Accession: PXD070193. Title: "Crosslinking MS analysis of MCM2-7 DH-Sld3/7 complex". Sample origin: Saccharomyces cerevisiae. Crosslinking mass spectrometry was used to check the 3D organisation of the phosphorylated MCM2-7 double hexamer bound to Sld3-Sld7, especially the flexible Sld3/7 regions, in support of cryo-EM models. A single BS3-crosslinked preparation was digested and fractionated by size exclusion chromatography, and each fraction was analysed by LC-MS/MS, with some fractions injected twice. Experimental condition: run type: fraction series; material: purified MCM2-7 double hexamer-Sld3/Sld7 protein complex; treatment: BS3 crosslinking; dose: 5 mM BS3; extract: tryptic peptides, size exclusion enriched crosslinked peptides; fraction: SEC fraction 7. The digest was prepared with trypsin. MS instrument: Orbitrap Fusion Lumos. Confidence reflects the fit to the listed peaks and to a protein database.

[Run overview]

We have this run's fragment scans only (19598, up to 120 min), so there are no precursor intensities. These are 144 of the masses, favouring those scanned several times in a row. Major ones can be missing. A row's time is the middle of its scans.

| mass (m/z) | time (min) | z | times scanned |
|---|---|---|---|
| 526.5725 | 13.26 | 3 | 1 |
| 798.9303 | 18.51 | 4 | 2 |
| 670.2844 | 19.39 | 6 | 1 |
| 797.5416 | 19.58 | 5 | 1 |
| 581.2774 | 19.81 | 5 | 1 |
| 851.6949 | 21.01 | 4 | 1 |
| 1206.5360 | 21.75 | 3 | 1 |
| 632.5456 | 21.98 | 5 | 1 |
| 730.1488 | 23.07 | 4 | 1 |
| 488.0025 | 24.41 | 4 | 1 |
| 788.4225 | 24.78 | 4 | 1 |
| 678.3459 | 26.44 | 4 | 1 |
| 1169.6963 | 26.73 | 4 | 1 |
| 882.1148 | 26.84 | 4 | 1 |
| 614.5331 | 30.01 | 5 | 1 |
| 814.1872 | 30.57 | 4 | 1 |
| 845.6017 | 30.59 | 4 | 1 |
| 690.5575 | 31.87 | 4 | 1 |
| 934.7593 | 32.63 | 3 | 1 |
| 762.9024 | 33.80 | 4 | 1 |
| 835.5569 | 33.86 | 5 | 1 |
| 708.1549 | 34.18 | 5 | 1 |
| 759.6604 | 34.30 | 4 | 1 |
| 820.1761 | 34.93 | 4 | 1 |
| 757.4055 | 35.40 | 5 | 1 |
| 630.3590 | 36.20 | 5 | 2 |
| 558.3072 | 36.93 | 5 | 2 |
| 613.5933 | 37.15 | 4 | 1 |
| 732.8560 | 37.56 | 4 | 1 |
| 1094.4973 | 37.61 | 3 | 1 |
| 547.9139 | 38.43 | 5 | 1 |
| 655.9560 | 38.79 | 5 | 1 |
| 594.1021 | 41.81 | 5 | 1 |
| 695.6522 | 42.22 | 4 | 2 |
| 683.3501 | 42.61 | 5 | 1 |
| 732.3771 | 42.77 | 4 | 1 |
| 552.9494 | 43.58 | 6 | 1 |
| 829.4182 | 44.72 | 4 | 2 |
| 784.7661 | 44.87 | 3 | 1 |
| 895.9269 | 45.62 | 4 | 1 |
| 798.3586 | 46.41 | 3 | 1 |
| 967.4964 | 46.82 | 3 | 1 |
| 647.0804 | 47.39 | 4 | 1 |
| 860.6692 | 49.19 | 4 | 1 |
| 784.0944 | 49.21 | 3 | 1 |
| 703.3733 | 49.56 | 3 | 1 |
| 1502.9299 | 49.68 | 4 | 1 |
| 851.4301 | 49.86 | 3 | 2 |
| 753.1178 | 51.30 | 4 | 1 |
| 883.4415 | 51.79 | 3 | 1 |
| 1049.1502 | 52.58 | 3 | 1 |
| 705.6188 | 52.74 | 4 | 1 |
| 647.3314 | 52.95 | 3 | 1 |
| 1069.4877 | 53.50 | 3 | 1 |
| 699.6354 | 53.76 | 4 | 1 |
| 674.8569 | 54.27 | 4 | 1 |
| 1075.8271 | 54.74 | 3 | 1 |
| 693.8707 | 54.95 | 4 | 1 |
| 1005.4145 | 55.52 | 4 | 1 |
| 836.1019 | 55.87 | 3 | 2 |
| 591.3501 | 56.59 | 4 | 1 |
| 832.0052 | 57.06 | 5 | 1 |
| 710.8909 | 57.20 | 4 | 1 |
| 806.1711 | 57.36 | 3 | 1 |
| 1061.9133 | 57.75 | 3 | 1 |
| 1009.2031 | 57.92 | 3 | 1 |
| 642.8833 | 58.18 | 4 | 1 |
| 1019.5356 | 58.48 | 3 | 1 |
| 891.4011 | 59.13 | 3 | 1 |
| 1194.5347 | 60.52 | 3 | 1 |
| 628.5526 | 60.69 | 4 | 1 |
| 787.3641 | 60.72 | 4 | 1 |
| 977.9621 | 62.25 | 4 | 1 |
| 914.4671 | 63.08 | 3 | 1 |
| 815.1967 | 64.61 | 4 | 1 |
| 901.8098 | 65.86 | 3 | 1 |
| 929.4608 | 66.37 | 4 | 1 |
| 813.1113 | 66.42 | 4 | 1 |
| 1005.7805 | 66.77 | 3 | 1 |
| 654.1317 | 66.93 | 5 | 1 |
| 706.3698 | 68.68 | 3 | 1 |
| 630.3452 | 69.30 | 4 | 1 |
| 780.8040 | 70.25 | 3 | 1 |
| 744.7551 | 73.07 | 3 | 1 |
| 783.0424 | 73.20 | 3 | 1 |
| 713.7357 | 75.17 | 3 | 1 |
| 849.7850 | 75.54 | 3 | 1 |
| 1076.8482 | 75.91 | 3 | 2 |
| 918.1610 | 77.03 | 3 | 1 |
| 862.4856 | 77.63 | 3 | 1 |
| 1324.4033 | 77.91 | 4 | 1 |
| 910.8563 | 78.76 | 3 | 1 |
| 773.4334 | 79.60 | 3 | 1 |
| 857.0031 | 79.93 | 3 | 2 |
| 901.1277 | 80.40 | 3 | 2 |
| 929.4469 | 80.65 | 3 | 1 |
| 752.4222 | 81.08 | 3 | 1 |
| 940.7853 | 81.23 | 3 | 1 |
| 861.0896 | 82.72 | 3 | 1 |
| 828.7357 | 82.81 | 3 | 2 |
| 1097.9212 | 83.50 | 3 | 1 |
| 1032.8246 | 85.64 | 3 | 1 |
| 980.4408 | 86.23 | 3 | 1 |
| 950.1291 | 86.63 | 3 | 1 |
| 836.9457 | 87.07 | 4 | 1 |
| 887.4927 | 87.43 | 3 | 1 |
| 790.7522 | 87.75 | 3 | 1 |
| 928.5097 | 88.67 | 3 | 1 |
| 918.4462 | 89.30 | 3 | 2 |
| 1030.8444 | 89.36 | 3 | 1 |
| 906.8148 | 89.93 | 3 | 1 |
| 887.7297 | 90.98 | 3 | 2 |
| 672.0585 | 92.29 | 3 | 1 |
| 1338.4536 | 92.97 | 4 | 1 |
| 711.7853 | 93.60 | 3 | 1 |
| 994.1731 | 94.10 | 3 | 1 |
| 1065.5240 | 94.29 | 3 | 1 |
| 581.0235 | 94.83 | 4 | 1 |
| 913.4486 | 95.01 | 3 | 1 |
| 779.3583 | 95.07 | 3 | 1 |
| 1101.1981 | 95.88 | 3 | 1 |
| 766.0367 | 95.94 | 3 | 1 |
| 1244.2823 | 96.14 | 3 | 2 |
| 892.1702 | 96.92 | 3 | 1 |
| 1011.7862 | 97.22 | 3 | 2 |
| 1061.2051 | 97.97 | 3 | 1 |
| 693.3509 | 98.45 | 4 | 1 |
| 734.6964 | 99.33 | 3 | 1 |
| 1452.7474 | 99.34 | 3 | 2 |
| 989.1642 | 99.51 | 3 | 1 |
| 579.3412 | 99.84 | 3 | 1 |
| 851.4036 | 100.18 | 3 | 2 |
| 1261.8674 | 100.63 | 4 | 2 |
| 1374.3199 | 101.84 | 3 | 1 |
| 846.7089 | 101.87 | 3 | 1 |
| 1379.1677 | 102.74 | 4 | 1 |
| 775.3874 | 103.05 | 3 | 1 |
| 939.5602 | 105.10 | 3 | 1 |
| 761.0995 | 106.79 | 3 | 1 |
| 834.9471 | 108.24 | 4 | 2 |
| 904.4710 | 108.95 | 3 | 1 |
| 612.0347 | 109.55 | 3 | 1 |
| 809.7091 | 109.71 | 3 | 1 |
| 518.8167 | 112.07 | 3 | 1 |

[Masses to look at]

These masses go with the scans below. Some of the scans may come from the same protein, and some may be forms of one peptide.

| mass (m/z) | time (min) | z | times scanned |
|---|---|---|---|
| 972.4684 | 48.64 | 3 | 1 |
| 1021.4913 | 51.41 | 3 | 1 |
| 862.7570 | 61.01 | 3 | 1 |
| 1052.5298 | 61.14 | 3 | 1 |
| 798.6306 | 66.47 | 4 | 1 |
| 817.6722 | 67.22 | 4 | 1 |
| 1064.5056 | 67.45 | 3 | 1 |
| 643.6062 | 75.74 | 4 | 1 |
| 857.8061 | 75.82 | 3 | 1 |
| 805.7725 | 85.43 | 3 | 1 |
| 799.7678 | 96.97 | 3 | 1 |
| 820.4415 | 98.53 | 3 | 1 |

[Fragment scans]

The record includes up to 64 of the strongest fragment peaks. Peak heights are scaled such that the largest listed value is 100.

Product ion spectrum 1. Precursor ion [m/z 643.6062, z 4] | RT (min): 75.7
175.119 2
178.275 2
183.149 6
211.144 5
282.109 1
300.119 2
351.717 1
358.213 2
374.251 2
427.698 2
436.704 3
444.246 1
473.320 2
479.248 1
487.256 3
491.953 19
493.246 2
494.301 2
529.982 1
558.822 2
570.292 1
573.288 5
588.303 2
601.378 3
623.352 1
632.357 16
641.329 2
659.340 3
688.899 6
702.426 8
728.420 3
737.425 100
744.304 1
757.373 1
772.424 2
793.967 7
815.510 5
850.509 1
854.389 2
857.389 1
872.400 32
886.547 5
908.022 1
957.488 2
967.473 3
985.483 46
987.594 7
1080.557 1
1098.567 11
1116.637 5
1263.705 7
Candidate sequences:
#1 KLSDEPSDIIPLFETAITQVAKR, probability 0.99
Source protein: Minichromosome maintenance protein 5 (MCM5, P29496)
Peak labels: {"175.119": "y1", "183.149": "int IP-CO", "211.144": "int IP", "282.109": "int PSD-H2O", "300.119": "int PSD", "351.717": "y6++", "358.213": "int PLF", "374.251": "y3", "427.698": "b8-H2O++", "436.704": "b8++", "444.246": "b4", "473.320": "y4", "487.256": "int PLFE", "491.953": "y13+++", "493.246": "b9++", "494.301": "y9++", "558.822": "y10++", "573.288": "b5", "588.303": "int PLFET", "601.378": "y5", "623.352": "y11-H2O++", "632.357": "y11++", "659.340": "int PLFETA", "688.899": "y12++", "702.426": "y6", "728.420": "y13-H2O++", "737.425": "y13++", "757.373": "b7", "793.967": "y14++", "815.510": "y7", "850.509": "y15++", "854.389": "b8-H2O", "872.400": "b8", "886.547": "y8", "908.022": "y16++", "957.488": "a9", "967.473": "b9-H2O", "985.483": "b9", "987.594": "y9", "1080.557": "b10-H2O", "1098.567": "b10", "1116.637": "y10", "1263.705": "y11"}

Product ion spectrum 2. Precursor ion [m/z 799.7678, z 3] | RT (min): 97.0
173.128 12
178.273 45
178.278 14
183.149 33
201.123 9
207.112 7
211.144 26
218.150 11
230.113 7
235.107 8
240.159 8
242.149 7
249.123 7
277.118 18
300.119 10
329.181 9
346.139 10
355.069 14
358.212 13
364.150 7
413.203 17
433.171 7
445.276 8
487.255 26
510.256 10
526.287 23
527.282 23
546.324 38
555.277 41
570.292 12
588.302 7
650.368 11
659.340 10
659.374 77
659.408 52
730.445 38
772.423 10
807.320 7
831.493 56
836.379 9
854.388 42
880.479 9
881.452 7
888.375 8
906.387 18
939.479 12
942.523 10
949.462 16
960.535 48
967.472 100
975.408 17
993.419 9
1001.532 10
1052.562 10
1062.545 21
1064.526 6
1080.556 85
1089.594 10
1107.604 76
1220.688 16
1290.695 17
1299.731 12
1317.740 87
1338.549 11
Candidate sequences:
#1 KLSD[-18.0106]EPSDIIPLFETAITQVAK, probability 0.35
#2 KLS[-18.0106]DEPSDIIPLFETAITQVAK, probability 0.30
#3 KLSDE[-18.0106]PSDIIPLFETAITQVAK, probability 0.20
Source protein: Minichromosome maintenance protein 5 (MCM5, P29496)
Peak labels (first sequence): {"183.149": "int IP-CO", "201.123": "y2-NH3", "211.144": "int IP", "218.150": "y2", "230.113": "int TQ", "249.123": "int FE-CO", "277.118": "int FE", "300.119": "int PSD", "329.181": "int TQV", "358.212": "int PLF", "413.203": "int PSDI", "445.276": "y4", "487.255": "int PLFE", "526.287": "int PSDII", "527.282": "a5", "546.324": "y5", "555.277": "b5", "588.302": "int PLFET", "650.368": "y12-H2O++", "659.340": "int PLFETA", "659.374": "y12++", "659.408": "y6", "730.445": "y7", "831.493": "y8", "836.379": "b8-H2O", "854.388": "b8", "939.479": "a9", "942.523": "y9-H2O", "949.462": "b9-H2O", "960.535": "y9", "967.472": "b9", "1052.562": "a10", "1062.545": "b10-H2O", "1080.556": "b10", "1089.594": "y10-H2O", "1107.604": "y10", "1220.688": "y11", "1290.695": "b12", "1299.731": "y12-H2O", "1317.740": "y12"}

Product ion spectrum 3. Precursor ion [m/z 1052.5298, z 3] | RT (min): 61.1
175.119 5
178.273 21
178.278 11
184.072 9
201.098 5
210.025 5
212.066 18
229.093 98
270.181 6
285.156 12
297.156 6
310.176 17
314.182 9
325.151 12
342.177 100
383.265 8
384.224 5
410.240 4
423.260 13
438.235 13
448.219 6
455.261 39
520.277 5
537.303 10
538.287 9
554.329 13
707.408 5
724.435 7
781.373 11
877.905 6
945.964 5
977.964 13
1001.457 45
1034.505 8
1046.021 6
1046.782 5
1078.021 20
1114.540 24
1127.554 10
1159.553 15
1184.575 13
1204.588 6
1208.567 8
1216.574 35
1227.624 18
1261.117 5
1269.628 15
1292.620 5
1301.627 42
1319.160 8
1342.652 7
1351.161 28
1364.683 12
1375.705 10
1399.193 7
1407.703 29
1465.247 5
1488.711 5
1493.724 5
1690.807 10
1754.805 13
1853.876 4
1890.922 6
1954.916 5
Candidate sequences:
#1 NNILVK[+42.0106]NYSLTVNM[+15.9949]EHLIGYNEDIYK, probability 0.90
Source protein: Minichromosome maintenance protein 5 (MCM5, P29496)
Peak labels: {"201.098": "a2", "212.066": "b2-NH3", "229.093": "b2", "270.181": "int VK[+42.0106]", "285.156": "int K[+42.0106]N", "310.176": "y2", "314.182": "a3", "325.151": "b3-NH3", "342.177": "b3", "383.265": "int LVK[+42.0106]", "384.224": "int VK[+42.0106]N", "423.260": "y3", "438.235": "b4-NH3", "448.219": "int K[+42.0106]NY", "455.261": "b4", "520.277": "y4-H2O", "537.303": "b5-NH3", "538.287": "y4", "554.329": "b5", "707.408": "b6-NH3", "724.435": "b6", "781.373": "y6", "877.905": "y14++", "945.964": "y16-CH4SO++", "977.964": "y16++", "1001.457": "y8", "1034.505": "y17++", "1046.021": "y18-CH4SO++", "1078.021": "y18++", "1114.540": "y9", "1127.554": "y19-CH4SO++", "1159.553": "y19++", "1184.575": "y20-CH4SO++", "1216.574": "y20++", "1227.624": "y10", "1269.628": "y21-CH4SO++", "1292.620": "y21-H2O++", "1301.627": "y21++", "1319.160": "y22-CH4SO++", "1342.652": "y22-NH3++", "1351.161": "y22++", "1364.683": "y11", "1375.705": "y23-CH4SO++", "1399.193": "y23-NH3++", "1407.703": "y23++", "1493.724": "y12", "1690.807": "y14-CH4SO", "1754.805": "y14", "1853.876": "y15", "1890.922": "y16-CH4SO", "1954.916": "y16"}

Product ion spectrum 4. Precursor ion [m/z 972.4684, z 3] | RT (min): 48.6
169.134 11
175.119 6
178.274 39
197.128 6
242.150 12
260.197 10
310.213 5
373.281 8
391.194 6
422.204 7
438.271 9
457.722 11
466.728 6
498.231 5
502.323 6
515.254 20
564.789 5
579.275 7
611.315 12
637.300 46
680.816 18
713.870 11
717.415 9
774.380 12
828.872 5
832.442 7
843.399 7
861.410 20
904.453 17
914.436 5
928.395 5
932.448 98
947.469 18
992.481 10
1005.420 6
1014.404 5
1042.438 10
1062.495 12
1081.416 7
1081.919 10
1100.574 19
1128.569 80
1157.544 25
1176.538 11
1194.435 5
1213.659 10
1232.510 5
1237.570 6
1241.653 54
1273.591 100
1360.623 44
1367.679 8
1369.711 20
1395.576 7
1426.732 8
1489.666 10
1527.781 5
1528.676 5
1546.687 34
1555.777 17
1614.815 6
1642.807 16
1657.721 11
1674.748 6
Candidate sequences:
#1 DRPEIYSAPVLQGESPNDDDNTEIIK, probability 0.99
Source protein: Minichromosome maintenance protein 5 (MCM5, P29496)
Peak labels: {"169.134": "int PV-CO", "197.128": "int PV", "242.150": "int LQ", "260.197": "y2", "310.213": "int PVL", "373.281": "y3", "422.204": "b7-H2O++", "438.271": "int PVLQ", "457.722": "b8-H2O++", "466.728": "b8++", "498.231": "b4", "502.323": "y4", "515.254": "b9++", "564.789": "b10++", "611.315": "b5", "637.300": "y11++", "680.816": "y12++", "713.870": "b13++", "717.415": "y6", "774.380": "b6", "828.872": "y15-H2O++", "832.442": "y7", "843.399": "b7-H2O", "861.410": "b7", "904.453": "a8", "914.436": "b8-H2O", "932.448": "b8", "947.469": "y8", "992.481": "y18++", "1062.495": "y9", "1100.574": "a10", "1128.569": "b10", "1176.538": "y10", "1213.659": "a11", "1241.653": "b11", "1273.591": "y11", "1360.623": "y12", "1369.711": "b12", "1426.732": "b13", "1489.666": "y13", "1527.781": "a14", "1528.676": "y14-H2O", "1546.687": "y14", "1555.777": "b14", "1614.815": "a15", "1642.807": "b15", "1657.721": "y15-NH3", "1674.748": "y15"}

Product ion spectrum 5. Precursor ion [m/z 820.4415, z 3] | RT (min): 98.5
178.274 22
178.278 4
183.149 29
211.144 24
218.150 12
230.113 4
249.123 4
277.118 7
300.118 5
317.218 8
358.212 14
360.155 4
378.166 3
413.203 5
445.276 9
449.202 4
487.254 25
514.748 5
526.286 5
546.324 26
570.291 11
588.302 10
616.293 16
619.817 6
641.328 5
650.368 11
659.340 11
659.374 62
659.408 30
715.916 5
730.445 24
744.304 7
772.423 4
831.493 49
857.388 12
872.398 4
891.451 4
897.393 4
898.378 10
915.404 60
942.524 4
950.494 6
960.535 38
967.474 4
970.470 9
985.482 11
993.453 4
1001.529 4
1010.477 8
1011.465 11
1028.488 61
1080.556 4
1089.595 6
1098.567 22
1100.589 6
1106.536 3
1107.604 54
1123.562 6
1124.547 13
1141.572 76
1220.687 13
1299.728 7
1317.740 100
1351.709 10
Candidate sequences:
#1 K[+42.0106]LSDEPSDIIPLFETAITQVAK selected as M+2, probability 0.95
Source protein: Minichromosome maintenance protein 5 (MCM5, P29496)
Peak labels: {"183.149": "int IP-CO", "211.144": "int IP", "218.150": "y2", "230.113": "int TQ", "249.123": "int FE-CO", "277.118": "int FE", "300.118": "int PSD", "317.218": "y3", "358.212": "int PLF", "360.155": "int FET-H2O", "378.166": "int FET", "413.203": "int PSDI", "445.276": "y4", "449.202": "int FETA", "487.254": "int PLFE", "526.286": "int PSDII", "546.324": "y5", "588.302": "int PLFET", "650.368": "y12-H2O++", "659.340": "int PLFETA", "659.374": "y12++", "659.408": "y6", "715.916": "y13++", "730.445": "y7", "831.493": "y8", "891.451": "b16-NH3++", "942.524": "y9-H2O", "960.535": "y9", "1089.595": "y10-H2O", "1107.604": "y10", "1220.687": "y11", "1299.728": "y12-H2O", "1317.740": "y12"}

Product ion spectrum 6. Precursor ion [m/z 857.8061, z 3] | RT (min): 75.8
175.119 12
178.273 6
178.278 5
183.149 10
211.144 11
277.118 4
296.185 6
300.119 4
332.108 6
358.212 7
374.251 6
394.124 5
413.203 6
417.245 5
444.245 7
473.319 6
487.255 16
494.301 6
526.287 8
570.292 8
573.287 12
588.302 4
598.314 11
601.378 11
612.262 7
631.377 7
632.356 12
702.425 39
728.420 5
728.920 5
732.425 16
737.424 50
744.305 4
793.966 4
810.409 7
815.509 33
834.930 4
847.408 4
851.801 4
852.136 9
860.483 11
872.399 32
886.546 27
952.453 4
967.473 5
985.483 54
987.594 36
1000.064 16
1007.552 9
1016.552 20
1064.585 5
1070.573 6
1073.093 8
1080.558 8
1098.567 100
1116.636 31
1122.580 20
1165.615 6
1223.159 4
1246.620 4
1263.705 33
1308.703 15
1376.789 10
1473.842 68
The same neutral mass as scan 1, in a different charge state and at about the same time. The peaks in common include scan 1's y8, y9, y9++, y10, y11, y11++, y13++ and y14++.
Candidate sequences:
#1 KLSDEPSDIIPLFETAITQVAKR, probability 0.99
Source protein: Minichromosome maintenance protein 5 (MCM5, P29496)
Peak labels: {"175.119": "y1", "183.149": "int IP-CO", "211.144": "int IP", "277.118": "int FE", "300.119": "int PSD", "332.108": "int SDE", "358.212": "int PLF", "374.251": "y3", "413.203": "int PSDI", "444.245": "b4", "473.319": "y4", "487.255": "int PLFE", "494.301": "y9++", "526.287": "int PSDII", "573.287": "b5", "588.302": "int PLFET", "598.314": "b11++", "601.378": "y5", "632.356": "y11++", "702.425": "y6", "728.420": "y13-H2O++", "728.920": "y13-H2O++ 13C", "737.424": "y13++", "793.966": "y14++", "815.509": "y7", "851.801": "parent-H2O+++", "852.136": "parent-NH3+++", "872.399": "b8", "886.546": "y8", "967.473": "b9-H2O", "985.483": "b9", "987.594": "y9", "1000.064": "y18++", "1064.585": "y19++", "1070.573": "a10", "1080.558": "b10-H2O", "1098.567": "b10", "1116.636": "y10", "1165.615": "y21++", "1263.705": "y11", "1308.703": "b12", "1376.789": "y12", "1473.842": "y13"}

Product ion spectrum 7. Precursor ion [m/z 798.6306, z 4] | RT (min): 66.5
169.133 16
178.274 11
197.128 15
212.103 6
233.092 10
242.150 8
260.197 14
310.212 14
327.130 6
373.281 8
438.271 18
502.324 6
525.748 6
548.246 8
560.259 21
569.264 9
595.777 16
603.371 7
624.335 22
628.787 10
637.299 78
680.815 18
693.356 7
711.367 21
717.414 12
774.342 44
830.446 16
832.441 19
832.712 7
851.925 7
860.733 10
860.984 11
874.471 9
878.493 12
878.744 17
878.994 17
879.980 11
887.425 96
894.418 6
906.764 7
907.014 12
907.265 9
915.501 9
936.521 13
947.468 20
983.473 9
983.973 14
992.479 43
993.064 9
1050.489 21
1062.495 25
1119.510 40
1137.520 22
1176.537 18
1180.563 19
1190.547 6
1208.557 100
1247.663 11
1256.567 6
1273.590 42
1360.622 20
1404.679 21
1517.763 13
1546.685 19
Compared with scan 4, the neutral mass is about 276.11 Da heavier. Recurring here: scan 4's y9, y10, y11, y11++, y12, y12++, y14 and y18++. Moved by the same mass: that scan's b4 to 774.342 (b6 here), b5 to 887.425 (b7 here), b6 to 1050.489 (b8 here), b7 to 1137.520 (b9 here), b8 to 1208.557 (b10 here).
Candidate sequences:
#1 [+42.0106]-SFDRPEIYSAPVLQGESPNDDDNTEIIK, probability 0.99
Source protein: Minichromosome maintenance protein 5 (MCM5, P29496)
Peak labels: {"169.133": "int PV-CO", "197.128": "int PV", "212.103": "int PN", "242.150": "int LQ", "260.197": "y2", "310.212": "int PVL", "327.130": "int PND", "373.281": "y3", "438.271": "int PVLQ", "502.324": "y4", "525.748": "b8++", "548.246": "b4", "560.259": "b9-H2O++", "569.264": "b9++", "595.777": "b10-H2O++", "603.371": "y5", "624.335": "int PVLQGE", "628.787": "y11-NH3++", "637.299": "y11++", "680.815": "y12++", "717.414": "y6", "774.342": "b6", "832.441": "y7", "851.925": "b15++", "887.425": "b7", "894.418": "y16++", "947.468": "y8", "983.473": "y18-H2O++", "983.973": "y18-NH3++", "992.479": "y18++", "1050.489": "b8", "1062.495": "y9", "1119.510": "b9-H2O", "1137.520": "b9", "1176.537": "y10", "1180.563": "a10", "1190.547": "b10-H2O", "1208.557": "b10", "1256.567": "y11-NH3", "1273.590": "y11", "1360.622": "y12", "1404.679": "b12", "1517.763": "b13", "1546.685": "y14"}

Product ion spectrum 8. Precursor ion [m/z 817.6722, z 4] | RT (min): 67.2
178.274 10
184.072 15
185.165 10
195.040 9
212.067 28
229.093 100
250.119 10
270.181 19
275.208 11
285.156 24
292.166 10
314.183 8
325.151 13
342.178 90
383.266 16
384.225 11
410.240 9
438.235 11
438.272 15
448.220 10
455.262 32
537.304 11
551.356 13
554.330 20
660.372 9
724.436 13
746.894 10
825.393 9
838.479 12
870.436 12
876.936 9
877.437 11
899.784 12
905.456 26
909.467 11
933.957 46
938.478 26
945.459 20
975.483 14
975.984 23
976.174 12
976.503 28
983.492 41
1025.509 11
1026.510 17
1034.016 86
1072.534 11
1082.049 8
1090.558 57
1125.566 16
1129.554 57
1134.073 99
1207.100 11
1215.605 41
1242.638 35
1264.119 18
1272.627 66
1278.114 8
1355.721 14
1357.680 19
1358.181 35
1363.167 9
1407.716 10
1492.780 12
Compared with scan 3, this peptide measures about 112.09 Da heavier. The peaks in common include scan 3's b2, b3, b4, b5 and b6. Moved by the same mass, divided by the ion's charge: that scan's y14++ to 933.957 (y15++ here), y16++ to 1034.016 (y17++ here), y17++ to 1090.558 (y18++ here), y18++ to 1134.073 (y19++ here), y19++ to 1215.605 (y20++ here).
Candidate sequences:
#1 NNILVK[+42.0106]NYSLTVNMEHLIGYNEDIYKK, probability 0.90
Source protein: Minichromosome maintenance protein 5 (MCM5, P29496)
Peak labels: {"212.067": "b2-NH3", "229.093": "b2", "270.181": "int VK[+42.0106]", "275.208": "y2", "285.156": "int K[+42.0106]N", "292.166": "int YK", "314.183": "a3", "325.151": "b3-NH3", "342.178": "b3", "383.266": "int LVK[+42.0106]", "384.225": "int VK[+42.0106]N", "438.235": "b4-NH3", "438.272": "y3", "448.220": "int K[+42.0106]NY", "455.262": "b4", "537.304": "b5-NH3", "551.356": "y4", "554.330": "b5", "724.436": "b6", "746.894": "y12++", "838.479": "b7", "876.936": "y14++", "877.437": "y14++ 13C", "905.456": "y22+++", "909.467": "y7", "933.957": "y15++", "938.478": "y23+++", "976.174": "y24+++", "976.503": "y24+++ 13C", "983.492": "y16++", "1025.509": "y17-NH3++", "1034.016": "y17++", "1072.534": "y8", "1082.049": "y18-NH3++", "1090.558": "y18++", "1125.566": "y19-NH3++", "1129.554": "y9", "1134.073": "y19++", "1207.100": "y20-NH3++", "1215.605": "y20++", "1242.638": "y10", "1264.119": "y21-NH3++", "1272.627": "y21++", "1355.721": "y11", "1357.680": "y22++", "1358.181": "y22++ 13C", "1492.780": "y12"}

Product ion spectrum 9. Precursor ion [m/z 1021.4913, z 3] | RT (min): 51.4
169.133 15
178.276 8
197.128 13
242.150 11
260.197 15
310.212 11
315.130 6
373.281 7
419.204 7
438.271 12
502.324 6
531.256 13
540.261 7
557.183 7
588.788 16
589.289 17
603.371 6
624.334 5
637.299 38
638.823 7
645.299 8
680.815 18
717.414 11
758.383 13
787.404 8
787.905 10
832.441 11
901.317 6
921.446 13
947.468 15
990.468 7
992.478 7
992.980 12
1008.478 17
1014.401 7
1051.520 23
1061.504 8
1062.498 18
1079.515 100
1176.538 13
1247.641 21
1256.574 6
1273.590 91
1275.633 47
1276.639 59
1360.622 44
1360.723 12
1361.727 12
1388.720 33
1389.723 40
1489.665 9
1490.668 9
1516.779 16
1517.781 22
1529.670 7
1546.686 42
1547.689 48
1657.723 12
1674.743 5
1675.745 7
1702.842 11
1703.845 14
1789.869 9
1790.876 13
Compared with scan 4, the neutral mass is about 147.07 Da heavier. Shared peaks include scan 4's y11, y11++, y12, y12++, y13, y14, y15 and y18++. Shifted by that mass: that scan's b4 to 645.299 (b5 here), b5 to 758.383 (b6 here), b6 to 921.446 (b7 here), b7 to 1008.478 (b8 here), b8 to 1079.515 (b9 here).
Candidate sequences:
#1 FDRPEIYSAPVLQGESPNDDDNTEIIK, probability 0.99
Source protein: Minichromosome maintenance protein 5 (MCM5, P29496)
Peak labels: {"169.133": "int PV-CO", "197.128": "int PV", "242.150": "int LQ", "260.197": "y2", "310.212": "int PVL", "315.130": "int QGE", "373.281": "y3", "419.204": "b3", "438.271": "int PVLQ", "502.324": "y4", "531.256": "b9-H2O++", "540.261": "b9++", "557.183": "int PNDDD", "588.788": "b10++", "589.289": "b10++ 13C", "603.371": "y5", "624.334": "int PVLQGE", "637.299": "y11++", "645.299": "b5", "680.815": "y12++", "717.414": "y6", "758.383": "b6", "787.404": "b14++", "787.905": "b14++ 13C", "832.441": "y7", "921.446": "b7", "947.468": "y8", "990.468": "b8-H2O", "992.478": "y18++", "992.980": "y18++ 13C", "1008.478": "b8", "1051.520": "a9", "1061.504": "b9-H2O", "1062.498": "y9", "1079.515": "b9", "1176.538": "y10", "1247.641": "a11", "1256.574": "y11-NH3", "1273.590": "y11", "1275.633": "b11", "1276.639": "b11 13C", "1360.622": "y12", "1360.723": "a12", "1361.727": "a12 13C", "1388.720": "b12", "1389.723": "b12 13C", "1489.665": "y13", "1490.668": "y13 13C", "1516.779": "b13", "1517.781": "b13 13C", "1529.670": "y14-NH3", "1546.686": "y14", "1547.689": "y14 13C", "1657.723": "y15-NH3", "1674.743": "y15", "1675.745": "y15 13C", "1702.842": "b15", "1703.845": "b15 13C", "1789.869": "b16", "1790.876": "b16 13C"}

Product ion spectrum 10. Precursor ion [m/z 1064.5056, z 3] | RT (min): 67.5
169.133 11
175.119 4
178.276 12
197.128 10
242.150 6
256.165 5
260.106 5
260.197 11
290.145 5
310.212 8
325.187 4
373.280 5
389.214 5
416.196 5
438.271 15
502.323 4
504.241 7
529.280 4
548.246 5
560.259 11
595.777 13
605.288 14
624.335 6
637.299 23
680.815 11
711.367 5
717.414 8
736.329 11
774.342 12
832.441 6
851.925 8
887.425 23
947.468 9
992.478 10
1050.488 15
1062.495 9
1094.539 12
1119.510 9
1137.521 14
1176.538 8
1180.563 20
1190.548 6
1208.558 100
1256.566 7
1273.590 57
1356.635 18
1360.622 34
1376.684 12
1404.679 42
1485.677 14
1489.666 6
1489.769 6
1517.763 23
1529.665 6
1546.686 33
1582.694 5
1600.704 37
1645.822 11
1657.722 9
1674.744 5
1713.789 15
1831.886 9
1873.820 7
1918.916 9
Same neutral mass as scan 7, in a different charge state. Recurring here: scan 7's y9, y10, y11, y11++, y12, y12++, y14 and y18++.
Candidate sequences:
#1 [+42.0106]-SFDRPEIYSAPVLQGESPNDDDNTEIIK, probability 0.99
Source protein: Minichromosome maintenance protein 5 (MCM5, P29496)
Peak labels: {"169.133": "int PV-CO", "197.128": "int PV", "242.150": "int LQ", "260.197": "y2", "310.212": "int PVL", "373.280": "y3", "438.271": "int PVLQ", "502.323": "y4", "548.246": "b4", "560.259": "b9-H2O++", "595.777": "b10-H2O++", "624.335": "int PVLQGE", "637.299": "y11++", "680.815": "y12++", "717.414": "y6", "736.329": "y13-H2O++", "774.342": "b6", "832.441": "y7", "851.925": "b15++", "887.425": "b7", "947.468": "y8", "992.478": "y18++", "1050.488": "b8", "1062.495": "y9", "1119.510": "b9-H2O", "1137.521": "b9", "1176.538": "y10", "1180.563": "a10", "1190.548": "b10-H2O", "1208.558": "b10", "1256.566": "y11-NH3", "1273.590": "y11", "1360.622": "y12", "1376.684": "a12", "1404.679": "b12", "1489.666": "y13", "1489.769": "a13", "1517.763": "b13", "1529.665": "y14-NH3", "1546.686": "y14", "1645.822": "b14", "1657.722": "y15-NH3", "1674.744": "y15", "1831.886": "b16", "1918.916": "b17"}

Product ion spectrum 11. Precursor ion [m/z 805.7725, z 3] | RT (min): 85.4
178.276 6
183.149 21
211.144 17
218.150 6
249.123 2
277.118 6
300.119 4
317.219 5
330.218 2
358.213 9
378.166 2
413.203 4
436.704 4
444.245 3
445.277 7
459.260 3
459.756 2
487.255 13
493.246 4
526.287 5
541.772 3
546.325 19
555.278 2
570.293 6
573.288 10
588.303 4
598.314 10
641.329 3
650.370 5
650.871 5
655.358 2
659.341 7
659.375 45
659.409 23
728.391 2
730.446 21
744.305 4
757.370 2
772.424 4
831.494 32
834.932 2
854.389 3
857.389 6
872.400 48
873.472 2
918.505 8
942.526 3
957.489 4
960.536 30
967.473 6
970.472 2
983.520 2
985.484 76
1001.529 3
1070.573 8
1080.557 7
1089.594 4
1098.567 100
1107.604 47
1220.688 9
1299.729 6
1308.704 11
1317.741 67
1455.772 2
Relative to scan 1, the neutral mass is about 156.10 Da lighter. Recurring here: that scan's b4, b5, b7, b8, b8++, b9, b9++ and b10. Moved by the same mass: that scan's y3 to 218.150 (y2 here), y4 to 317.219 (y3 here), y5 to 445.277 (y4 here), y6 to 546.325 (y5 here), y7 to 659.409 (y6 here).
Candidate sequences:
#1 KLSDEPSDIIPLFETAITQVAK, probability 0.99
Source protein: Minichromosome maintenance protein 5 (MCM5, P29496)
Peak labels: {"183.149": "int IP-CO", "211.144": "int IP", "218.150": "y2", "249.123": "int FE-CO", "277.118": "int FE", "300.119": "int PSD", "317.219": "y3", "358.213": "int PLF", "378.166": "int FET", "413.203": "int PSDI", "436.704": "b8++", "444.245": "b4", "445.277": "y4", "487.255": "int PLFE", "493.246": "b9++", "526.287": "int PSDII", "546.325": "y5", "555.278": "b5-H2O", "573.288": "b5", "588.303": "int PLFET", "598.314": "b11++", "650.370": "y12-H2O++", "650.871": "y12-H2O++ 13C", "659.341": "int PLFETA", "659.375": "y12++", "659.409": "y6", "728.391": "b13++", "730.446": "y7", "757.370": "b7", "831.494": "y8", "854.389": "b8-H2O", "872.400": "b8", "942.526": "y9-H2O", "957.489": "a9", "960.536": "y9", "967.473": "b9-H2O", "985.484": "b9", "1070.573": "a10", "1080.557": "b10-H2O", "1089.594": "y10-H2O", "1098.567": "b10", "1107.604": "y10", "1220.688": "y11", "1299.729": "y12-H2O", "1308.704": "b12", "1317.741": "y12", "1455.772": "b13"}

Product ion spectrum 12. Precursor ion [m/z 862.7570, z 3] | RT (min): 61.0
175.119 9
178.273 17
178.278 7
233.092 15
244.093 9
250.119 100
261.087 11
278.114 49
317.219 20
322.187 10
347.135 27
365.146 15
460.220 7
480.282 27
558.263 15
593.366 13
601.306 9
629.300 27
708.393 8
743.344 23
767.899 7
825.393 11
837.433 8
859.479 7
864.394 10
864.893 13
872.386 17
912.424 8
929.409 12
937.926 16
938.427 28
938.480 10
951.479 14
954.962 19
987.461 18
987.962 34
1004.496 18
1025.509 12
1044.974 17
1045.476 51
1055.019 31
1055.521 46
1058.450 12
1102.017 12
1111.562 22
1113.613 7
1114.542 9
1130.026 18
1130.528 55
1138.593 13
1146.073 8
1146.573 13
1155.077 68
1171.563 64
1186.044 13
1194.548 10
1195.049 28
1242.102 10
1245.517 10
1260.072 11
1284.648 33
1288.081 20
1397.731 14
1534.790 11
Candidate sequences:
#1 NYSLTVNMEHLIGYNEDIYK[+42.0106]K, probability 0.85
Source protein: Minichromosome maintenance protein 5 (MCM5, P29496)
Peak labels: {"244.093": "int NE", "250.119": "a2", "261.087": "b2-NH3", "278.114": "b2", "317.219": "y2", "347.135": "b3-H2O", "365.146": "b3", "460.220": "b4-H2O", "480.282": "y3", "593.366": "y4", "708.393": "y5", "767.899": "y12++", "837.433": "y6", "951.479": "y7", "954.962": "y15++", "1004.496": "y16++", "1045.476": "b18-NH3++", "1055.019": "y17++", "1055.521": "y17++ 13C", "1111.562": "y18++", "1114.542": "y8", "1146.073": "y19-H2O++", "1146.573": "y19-NH3++", "1155.077": "y19++", "1171.563": "y9", "1284.648": "y10", "1397.731": "y11", "1534.790": "y12"}

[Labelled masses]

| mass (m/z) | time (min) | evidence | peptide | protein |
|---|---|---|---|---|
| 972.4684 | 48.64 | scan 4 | DRPEIYSAPVLQGESPNDDDNTEIIK | MCM5 |
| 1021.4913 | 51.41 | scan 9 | FDRPEIYSAPVLQGESPNDDDNTEIIK | MCM5 |
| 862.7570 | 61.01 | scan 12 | NYSLTVNMEHLIGYNEDIYK[+42.0106]K | MCM5 |
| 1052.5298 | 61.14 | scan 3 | NNILVK[+42.0106]NYSLTVNM[+15.9949]EHLIGYNEDIYK | MCM5 |
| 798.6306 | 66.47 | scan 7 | [+42.0106]-SFDRPEIYSAPVLQGESPNDDDNTEIIK | MCM5 |
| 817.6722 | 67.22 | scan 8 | NNILVK[+42.0106]NYSLTVNMEHLIGYNEDIYKK | MCM5 |
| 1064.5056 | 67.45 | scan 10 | [+42.0106]-SFDRPEIYSAPVLQGESPNDDDNTEIIK | MCM5 |
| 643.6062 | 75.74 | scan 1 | KLSDEPSDIIPLFETAITQVAKR | MCM5 |
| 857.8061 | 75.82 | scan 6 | KLSDEPSDIIPLFETAITQVAKR | MCM5 |
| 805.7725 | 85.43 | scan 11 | KLSDEPSDIIPLFETAITQVAK | MCM5 |
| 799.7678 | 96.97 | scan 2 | KLSD[-18.0106]EPSDIIPLFETAITQVAK (site uncertain) | MCM5 |
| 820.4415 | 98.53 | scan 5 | K[+42.0106]LSDEPSDIIPLFETAITQVAK selected as M+2 | MCM5 |

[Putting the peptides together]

- Scans 1, 2, 3, 4, 5, 6, 7, 8, 9, 10, 11 and 12: 8 peptides of Minichromosome maintenance protein 5 (MCM5, P29496). These scans cover residues 2-29 and 52-100 of its 775 residues.